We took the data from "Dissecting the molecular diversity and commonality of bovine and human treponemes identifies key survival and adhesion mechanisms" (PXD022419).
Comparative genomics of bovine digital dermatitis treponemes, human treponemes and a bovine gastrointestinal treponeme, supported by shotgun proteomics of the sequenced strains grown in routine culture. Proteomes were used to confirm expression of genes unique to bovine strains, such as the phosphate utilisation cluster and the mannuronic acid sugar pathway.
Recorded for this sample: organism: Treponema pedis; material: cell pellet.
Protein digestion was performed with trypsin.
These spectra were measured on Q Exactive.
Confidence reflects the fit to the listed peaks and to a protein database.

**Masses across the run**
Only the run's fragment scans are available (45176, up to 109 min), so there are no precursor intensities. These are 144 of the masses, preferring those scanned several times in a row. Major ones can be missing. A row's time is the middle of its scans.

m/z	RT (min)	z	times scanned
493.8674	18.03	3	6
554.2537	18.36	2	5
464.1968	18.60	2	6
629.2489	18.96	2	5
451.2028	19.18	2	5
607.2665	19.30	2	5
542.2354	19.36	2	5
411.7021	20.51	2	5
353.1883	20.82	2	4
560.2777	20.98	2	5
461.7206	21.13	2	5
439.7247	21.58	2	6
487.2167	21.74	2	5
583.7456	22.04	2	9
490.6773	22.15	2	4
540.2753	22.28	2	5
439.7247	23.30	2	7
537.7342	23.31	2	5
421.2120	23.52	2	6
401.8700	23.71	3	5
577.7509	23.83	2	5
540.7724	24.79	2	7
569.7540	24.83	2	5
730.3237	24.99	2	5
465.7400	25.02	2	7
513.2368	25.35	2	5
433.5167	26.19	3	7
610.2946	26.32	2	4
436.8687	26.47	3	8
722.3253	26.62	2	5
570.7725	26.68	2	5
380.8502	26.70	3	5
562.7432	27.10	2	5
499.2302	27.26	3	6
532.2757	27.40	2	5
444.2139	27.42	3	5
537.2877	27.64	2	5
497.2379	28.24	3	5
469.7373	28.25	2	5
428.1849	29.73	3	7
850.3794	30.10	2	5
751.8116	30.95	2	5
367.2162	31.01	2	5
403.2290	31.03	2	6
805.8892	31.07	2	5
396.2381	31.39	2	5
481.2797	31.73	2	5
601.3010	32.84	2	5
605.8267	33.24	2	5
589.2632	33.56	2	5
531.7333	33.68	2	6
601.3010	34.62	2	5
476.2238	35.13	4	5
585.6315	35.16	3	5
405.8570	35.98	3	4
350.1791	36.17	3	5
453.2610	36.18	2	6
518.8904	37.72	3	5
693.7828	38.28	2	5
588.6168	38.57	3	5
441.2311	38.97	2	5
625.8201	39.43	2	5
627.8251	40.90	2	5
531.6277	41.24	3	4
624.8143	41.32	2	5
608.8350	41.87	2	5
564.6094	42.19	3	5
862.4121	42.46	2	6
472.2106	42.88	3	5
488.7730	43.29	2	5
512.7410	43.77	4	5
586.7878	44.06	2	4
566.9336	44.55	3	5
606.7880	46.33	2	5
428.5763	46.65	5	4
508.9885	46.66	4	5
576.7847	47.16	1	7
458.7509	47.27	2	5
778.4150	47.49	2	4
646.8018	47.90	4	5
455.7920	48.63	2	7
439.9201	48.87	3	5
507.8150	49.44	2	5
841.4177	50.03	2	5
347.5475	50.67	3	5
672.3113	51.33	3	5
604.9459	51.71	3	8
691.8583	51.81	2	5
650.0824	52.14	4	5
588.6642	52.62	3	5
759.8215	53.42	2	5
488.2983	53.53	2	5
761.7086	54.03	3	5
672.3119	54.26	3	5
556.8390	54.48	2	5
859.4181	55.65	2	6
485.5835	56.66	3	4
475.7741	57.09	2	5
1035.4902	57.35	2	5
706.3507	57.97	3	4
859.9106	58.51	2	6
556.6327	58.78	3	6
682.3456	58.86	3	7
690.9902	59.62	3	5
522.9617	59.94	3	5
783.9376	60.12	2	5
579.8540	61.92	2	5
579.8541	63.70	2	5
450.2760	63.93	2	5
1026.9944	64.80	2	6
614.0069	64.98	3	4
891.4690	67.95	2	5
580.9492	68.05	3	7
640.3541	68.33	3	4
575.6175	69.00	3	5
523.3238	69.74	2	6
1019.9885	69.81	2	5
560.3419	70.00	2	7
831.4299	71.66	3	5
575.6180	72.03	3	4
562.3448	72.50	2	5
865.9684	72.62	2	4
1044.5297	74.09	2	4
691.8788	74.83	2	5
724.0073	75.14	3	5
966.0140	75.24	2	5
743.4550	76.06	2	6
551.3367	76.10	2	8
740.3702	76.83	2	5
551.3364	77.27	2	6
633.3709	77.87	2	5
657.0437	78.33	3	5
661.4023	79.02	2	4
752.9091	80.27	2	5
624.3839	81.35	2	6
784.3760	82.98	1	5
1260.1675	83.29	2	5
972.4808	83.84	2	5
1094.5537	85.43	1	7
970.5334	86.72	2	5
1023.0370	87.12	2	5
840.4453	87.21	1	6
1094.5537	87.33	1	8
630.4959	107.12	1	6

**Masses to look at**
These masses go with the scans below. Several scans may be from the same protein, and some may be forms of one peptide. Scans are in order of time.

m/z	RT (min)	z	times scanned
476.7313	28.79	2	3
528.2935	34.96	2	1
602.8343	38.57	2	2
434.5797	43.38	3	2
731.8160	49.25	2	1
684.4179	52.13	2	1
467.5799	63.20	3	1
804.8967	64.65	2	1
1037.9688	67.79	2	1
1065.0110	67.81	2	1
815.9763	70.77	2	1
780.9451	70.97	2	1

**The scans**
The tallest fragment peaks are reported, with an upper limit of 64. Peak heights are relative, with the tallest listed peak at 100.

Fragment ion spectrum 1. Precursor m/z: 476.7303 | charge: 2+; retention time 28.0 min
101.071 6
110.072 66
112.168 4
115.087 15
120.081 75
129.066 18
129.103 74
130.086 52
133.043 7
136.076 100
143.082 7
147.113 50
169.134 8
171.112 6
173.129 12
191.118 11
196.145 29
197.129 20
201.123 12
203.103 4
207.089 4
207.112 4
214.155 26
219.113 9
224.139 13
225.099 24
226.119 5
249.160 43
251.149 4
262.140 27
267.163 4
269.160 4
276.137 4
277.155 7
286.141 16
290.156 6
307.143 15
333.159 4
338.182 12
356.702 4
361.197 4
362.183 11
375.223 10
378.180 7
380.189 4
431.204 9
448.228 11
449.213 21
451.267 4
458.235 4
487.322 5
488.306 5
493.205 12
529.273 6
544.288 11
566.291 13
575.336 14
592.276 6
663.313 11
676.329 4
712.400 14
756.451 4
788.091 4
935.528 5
Likeliest peptide: AAFAVDAC[Carbamidomethyl]K (confident)
Peaks accounted for: a2 at 115.087, immonium F at 120.081, y1-H2O at 129.103, y1-NH3 at 130.086, immonium C(cam) at 133.043, b2 at 143.082, y1 at 147.113, internal-AVD at 286.141, y2 at 307.143, y3 at 378.180, y4 at 493.205, y5 at 592.276, y6 at 663.313
Likely co-fragmented peptide: QIHSILDK/2 at m/z 477.27, with y2 at 262.140, y3 at 375.223, y4 at 488.306, y5 at 575.336, y6 at 712.400

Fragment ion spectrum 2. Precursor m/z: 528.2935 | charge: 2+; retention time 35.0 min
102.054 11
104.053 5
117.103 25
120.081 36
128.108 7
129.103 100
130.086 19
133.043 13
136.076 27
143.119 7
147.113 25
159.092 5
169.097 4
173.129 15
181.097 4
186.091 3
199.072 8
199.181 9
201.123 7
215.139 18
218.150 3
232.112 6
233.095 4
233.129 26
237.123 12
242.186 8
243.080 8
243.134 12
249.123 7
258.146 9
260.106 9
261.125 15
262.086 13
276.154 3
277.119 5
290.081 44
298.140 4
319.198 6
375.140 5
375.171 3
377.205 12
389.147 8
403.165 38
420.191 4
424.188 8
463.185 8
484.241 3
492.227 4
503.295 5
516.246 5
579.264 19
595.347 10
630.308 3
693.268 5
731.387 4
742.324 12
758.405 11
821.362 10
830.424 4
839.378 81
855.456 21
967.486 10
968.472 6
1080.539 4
Likeliest peptide: VTPYYLTAK (confident)
Peaks accounted for: y1-H2O at 129.103, y1-NH3 at 130.086, immonium Y at 136.076, y1 at 147.113, a2 at 173.129, b2 at 201.123, y2 at 218.150, y3 at 319.198, y5 at 595.347, y6 at 758.405, y7 at 855.456
Likely co-fragmented peptide: VC[Carbamidomethyl]ELLKPYSDTEK/3 at m/z 527.93, with b2 at 260.106, y2 at 276.154, y3 at 377.205, b3 at 389.147, y5 at 579.264, y6 at 742.324, y7 at 839.378

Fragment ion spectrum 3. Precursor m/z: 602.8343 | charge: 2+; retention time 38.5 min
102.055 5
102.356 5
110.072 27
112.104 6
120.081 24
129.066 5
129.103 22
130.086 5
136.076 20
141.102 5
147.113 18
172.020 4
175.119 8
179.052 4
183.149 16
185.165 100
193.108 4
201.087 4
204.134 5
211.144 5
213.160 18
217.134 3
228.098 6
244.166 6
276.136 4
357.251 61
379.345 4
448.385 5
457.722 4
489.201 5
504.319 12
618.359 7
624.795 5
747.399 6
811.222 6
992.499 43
Likeliest peptide: VISSAENFPIK (confident)
Peaks accounted for: immonium E at 102.055, immonium F at 120.081, y1-H2O at 129.103, y1-NH3 at 130.086, y1 at 147.113, internal-PI-CO at 183.149, a2 at 185.165, internal-AE at 201.087, internal-PI at 211.144, b2 at 213.160, y3 at 357.251, y4 at 504.319, y5 at 618.359, y6 at 747.399, y9 at 992.499

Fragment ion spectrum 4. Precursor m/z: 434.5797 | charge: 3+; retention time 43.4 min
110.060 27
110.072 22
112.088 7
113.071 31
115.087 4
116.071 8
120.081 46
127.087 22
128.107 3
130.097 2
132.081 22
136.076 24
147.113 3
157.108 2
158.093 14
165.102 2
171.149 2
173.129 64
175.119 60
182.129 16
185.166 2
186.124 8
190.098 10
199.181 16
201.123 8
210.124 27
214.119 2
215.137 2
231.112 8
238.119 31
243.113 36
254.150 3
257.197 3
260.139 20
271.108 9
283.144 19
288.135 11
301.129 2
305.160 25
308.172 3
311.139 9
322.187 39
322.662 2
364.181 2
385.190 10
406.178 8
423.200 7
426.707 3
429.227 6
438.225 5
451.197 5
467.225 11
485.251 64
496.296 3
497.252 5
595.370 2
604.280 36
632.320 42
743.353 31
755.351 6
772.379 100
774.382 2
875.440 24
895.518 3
Likeliest peptide: SLLITGIHYER (confident)
Peaks accounted for: immonium H at 110.072, immonium R-NH3 at 112.088, immonium Y at 136.076, y1-H2O at 157.108, y1-NH3 at 158.093, a2 at 173.129, y1 at 175.119, b2 at 201.123, internal-GIH at 308.172, y7²⁺ at 438.225, y3 at 467.225, y4 at 604.280, y6 at 774.382, y7 at 875.440

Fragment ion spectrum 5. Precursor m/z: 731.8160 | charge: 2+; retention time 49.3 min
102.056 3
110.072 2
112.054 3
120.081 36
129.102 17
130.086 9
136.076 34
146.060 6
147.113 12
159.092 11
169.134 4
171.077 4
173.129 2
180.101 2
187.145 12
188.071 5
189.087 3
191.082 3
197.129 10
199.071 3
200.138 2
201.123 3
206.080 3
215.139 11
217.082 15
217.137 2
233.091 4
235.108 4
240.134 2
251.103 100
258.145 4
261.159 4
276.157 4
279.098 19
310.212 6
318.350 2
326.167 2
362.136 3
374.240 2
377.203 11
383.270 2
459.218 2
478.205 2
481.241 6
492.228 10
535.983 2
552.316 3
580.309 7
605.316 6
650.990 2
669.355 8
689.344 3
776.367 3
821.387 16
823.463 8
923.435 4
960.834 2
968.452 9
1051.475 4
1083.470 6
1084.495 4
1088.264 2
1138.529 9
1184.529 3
Likeliest peptide: DYTDFSELDTEK (confident)
Peaks accounted for: immonium E at 102.056, immonium F at 120.081, y1-H2O at 129.102, y1-NH3 at 130.086, immonium Y at 136.076, y1 at 147.113, internal-TD-CO at 189.087, internal-TD-H2O at 199.071, internal-TD at 217.082, internal-FS at 235.108, a2 at 251.103, y2-H2O at 258.145, y2 at 276.157, b2 at 279.098, b3-H2O at 362.136, y3 at 377.203, y4 at 492.228, y5 at 605.316, y7 at 821.387, y8 at 968.452, y9 at 1083.470, y10 at 1184.529

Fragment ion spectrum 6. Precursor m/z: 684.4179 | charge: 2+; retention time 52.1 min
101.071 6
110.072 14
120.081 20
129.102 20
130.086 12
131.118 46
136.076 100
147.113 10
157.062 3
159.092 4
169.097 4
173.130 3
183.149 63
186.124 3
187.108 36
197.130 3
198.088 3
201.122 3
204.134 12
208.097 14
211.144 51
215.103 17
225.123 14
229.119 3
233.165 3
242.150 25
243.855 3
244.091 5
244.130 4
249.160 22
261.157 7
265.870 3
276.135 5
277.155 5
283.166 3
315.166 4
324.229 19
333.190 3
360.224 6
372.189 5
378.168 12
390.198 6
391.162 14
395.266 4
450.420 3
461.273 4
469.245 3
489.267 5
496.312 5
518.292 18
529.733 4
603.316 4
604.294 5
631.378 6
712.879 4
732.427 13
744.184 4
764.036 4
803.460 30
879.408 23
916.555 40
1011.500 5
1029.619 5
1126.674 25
Likeliest peptide: LQPIIATLGTGVGK (confident)
Peaks accounted for: immonium Q at 101.071, y1-H2O at 129.102, y1-NH3 at 130.086, y1 at 147.113, y2-H2O at 186.124, y2-NH3 at 187.108, y2 at 204.134, b2-NH3 at 225.123, b2 at 242.150, internal-GTGV at 315.166, internal-PII at 324.229, y4 at 360.224, internal-PIIA at 395.266, y5 at 461.273, internal-PIIAT at 496.312, y6 at 518.292, y7 at 631.378, y8 at 732.427, y9 at 803.460, y10 at 916.555, y11 at 1029.619, y12 at 1126.674
Likely co-fragmented peptide: DVYIFQDVENK/2 at m/z 685.34, with b2 at 215.103, y2 at 261.157, b3 at 378.168, y3 at 390.198, y4 at 489.267, y5 at 604.294

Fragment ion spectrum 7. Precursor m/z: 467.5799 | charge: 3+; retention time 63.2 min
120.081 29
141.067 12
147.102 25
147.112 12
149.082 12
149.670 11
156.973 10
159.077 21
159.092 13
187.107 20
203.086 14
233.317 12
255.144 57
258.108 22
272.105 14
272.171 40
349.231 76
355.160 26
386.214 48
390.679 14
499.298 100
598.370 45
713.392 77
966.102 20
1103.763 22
Likeliest peptide: ADAMSVLDVLNPR (confident)
Peaks accounted for: a2 at 159.077, internal-SV at 187.107, internal-AM at 203.086, y2-NH3 at 255.144, b3 at 258.108, y2 at 272.171, y3 at 386.214, y4 at 499.298, y5 at 598.370, y6 at 713.392

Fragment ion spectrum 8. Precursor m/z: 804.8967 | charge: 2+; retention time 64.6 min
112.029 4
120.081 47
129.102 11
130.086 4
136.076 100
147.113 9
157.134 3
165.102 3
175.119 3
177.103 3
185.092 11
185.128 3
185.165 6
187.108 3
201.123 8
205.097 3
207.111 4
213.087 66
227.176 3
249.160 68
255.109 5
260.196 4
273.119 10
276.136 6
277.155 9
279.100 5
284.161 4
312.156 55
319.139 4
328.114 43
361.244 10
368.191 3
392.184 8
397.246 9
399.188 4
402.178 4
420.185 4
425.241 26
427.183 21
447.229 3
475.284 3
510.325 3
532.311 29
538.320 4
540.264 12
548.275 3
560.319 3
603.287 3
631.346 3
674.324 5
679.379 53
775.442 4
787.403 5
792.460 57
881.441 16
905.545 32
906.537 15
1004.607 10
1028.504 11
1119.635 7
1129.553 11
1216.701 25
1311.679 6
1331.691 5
Likeliest peptide: GFFQTFSYALSANR (confident)
Peaks accounted for: immonium F at 120.081, immonium Y at 136.076, y1 at 175.119, a2 at 177.103, b2 at 205.097, internal-SAN-H2O at 255.109, internal-SAN at 273.119, y4 at 447.229, y5 at 560.319, y6 at 631.346, y8 at 881.441, y9 at 1028.504, y10 at 1129.553

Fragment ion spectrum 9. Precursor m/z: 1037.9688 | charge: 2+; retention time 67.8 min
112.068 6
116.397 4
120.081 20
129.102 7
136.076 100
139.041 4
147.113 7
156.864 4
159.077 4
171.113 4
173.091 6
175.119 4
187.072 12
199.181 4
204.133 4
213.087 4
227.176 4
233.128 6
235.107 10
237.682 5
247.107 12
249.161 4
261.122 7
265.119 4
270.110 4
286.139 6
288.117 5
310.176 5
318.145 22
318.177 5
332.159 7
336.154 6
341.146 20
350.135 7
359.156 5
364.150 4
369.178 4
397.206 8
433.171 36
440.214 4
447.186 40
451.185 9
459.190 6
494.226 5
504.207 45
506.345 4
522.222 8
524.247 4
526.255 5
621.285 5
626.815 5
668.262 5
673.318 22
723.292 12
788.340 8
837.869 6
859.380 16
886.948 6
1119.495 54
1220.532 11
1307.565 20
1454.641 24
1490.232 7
Likeliest peptide: DAYTAVFSTPYADFESYK (confident)
Peaks accounted for: immonium F at 120.081, y1-H2O at 129.102, immonium Y at 136.076, y1 at 147.113, a2 at 159.077, internal-AV at 171.113, internal-TA at 173.091, b2 at 187.072, internal-PY-CO at 233.128, internal-AY at 235.107, internal-YT-H2O at 247.107, internal-PY at 261.122, internal-YT at 265.119, internal-STP at 286.139, y2 at 310.176, internal-AYT-H2O at 318.145, internal-PYA at 332.159, internal-AYT at 336.154, b3 at 350.135, internal-FES at 364.150, y3 at 397.206, b4-H2O at 433.171, internal-PYAD at 447.186, b4 at 451.185, a5 at 494.226, b5-H2O at 504.207, b5 at 522.222, y4 at 526.255, b6 at 621.285, y5 at 673.318, internal-PYADFE at 723.292, y6 at 788.340, y7 at 859.380, y9 at 1119.495, y10 at 1220.532, y11 at 1307.565, y12 at 1454.641

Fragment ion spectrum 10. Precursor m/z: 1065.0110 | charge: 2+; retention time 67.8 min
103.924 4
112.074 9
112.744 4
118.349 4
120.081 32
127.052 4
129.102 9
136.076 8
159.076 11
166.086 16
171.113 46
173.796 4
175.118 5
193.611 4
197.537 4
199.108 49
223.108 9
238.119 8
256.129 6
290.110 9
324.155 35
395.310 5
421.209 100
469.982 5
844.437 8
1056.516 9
Likeliest peptide: KLESDTGIETC[Carbamidomethyl]FIDVPTGF (probable)
Peaks accounted for: immonium F at 120.081, internal-TG at 159.076, y1 at 166.086, internal-GI at 171.113, internal-PT at 199.108, y2 at 223.108, internal-PTG-H2O at 238.119, internal-PTG at 256.129, y3 at 324.155, y4 at 421.209, b8 at 844.437

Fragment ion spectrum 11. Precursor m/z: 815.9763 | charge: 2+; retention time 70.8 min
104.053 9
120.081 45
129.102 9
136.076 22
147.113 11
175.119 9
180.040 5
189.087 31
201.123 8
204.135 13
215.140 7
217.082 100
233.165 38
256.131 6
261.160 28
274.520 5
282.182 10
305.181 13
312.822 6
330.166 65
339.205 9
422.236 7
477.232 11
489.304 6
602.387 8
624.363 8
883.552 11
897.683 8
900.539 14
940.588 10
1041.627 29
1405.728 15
Likeliest peptide: SEIFLTGPLALAITGK (confident)
Peaks accounted for: immonium F at 120.081, y1-H2O at 129.102, y1 at 147.113, a2 at 189.087, y2 at 204.135, internal-LT at 215.140, b2 at 217.082, internal-IF-CO at 233.165, internal-TGP at 256.131, internal-IF at 261.160, internal-PLA at 282.182, y3 at 305.181, b3 at 330.166, internal-GPLA at 339.205, b4 at 477.232, y5 at 489.304, y6 at 602.387, y9 at 883.552, y10 at 940.588, y11 at 1041.627

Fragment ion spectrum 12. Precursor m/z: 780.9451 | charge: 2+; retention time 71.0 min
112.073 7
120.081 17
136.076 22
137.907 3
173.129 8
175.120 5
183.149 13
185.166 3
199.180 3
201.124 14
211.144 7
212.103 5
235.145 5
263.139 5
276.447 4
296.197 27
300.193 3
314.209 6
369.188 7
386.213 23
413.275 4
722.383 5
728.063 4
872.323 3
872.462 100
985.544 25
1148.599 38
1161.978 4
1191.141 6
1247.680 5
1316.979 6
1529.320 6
Likeliest peptide: LSLVYLPIFEPNR (confident)
Peaks accounted for: immonium F at 120.081, immonium Y at 136.076, a2 at 173.129, y1 at 175.120, internal-LP-CO at 183.149, b2 at 201.124, internal-LP at 211.144, internal-PN at 212.103, internal-VY-CO at 235.145, internal-VY at 263.139, b3-H2O at 296.197, internal-SLV at 300.193, b3 at 314.209, y3-NH3 at 369.188, y3 at 386.213, b4 at 413.275, y7 at 872.462, y8 at 985.544, y9 at 1148.599, y10 at 1247.680

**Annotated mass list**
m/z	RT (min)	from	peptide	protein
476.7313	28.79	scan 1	AAFAVDAC[Carbamidomethyl]K	nif3
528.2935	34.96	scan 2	VTPYYLTAK	FecR protein domain-containing protein (S6A548)
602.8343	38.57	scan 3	VISSAENFPIK	FecR protein domain-containing protein (S6A548)
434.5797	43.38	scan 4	SLLITGIHYER	nif3
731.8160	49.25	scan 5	DYTDFSELDTEK	Uncharacterized protein (S6A5B4)
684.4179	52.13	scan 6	LQPIIATLGTGVGK	a variant or close relative of gyrB
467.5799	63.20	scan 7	ADAMSVLDVLNPR	Uncharacterized protein (S6A5B4)
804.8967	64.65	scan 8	GFFQTFSYALSANR	DUF5723 domain-containing protein (S6A7V1)
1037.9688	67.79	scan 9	DAYTAVFSTPYADFESYK	DUF5723 domain-containing protein (S6A7V1)
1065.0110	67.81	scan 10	KLESDTGIETC[Carbamidomethyl]FIDVPTGF	nif3
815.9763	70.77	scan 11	SEIFLTGPLALAITGK	DUF5723 domain-containing protein (S6A7V1)
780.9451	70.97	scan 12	LSLVYLPIFEPNR	Uncharacterized protein (S6A5B4)

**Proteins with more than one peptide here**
- Scans 1, 4 and 10: 3 peptides of GTP cyclohydrolase 1 type 2 homolog (nif3, S6A1X0, Treponema pedis). These scans cover residues 57-65, 90-100 and 255-273 of its 273 residues.
- Scans 2 and 3: 2 peptides of FecR protein domain-containing protein (TPE_2594, S6A548, Treponema pedis). These scans cover residues 361-369 and 560-570 of its 912 residues.
- Scans 5, 7 and 12: 3 peptides of Uncharacterized protein (TPE_2749, S6A5B4, Treponema pedis). These scans cover residues 135-159 and 179-191 of its 432 residues.
- Scans 8, 9 and 11: 3 peptides of DUF5723 domain-containing protein (TPE_0228, S6A7V1, Treponema pedis). These scans cover residues 109-124, 180-193 and 237-254 of its 379 residues.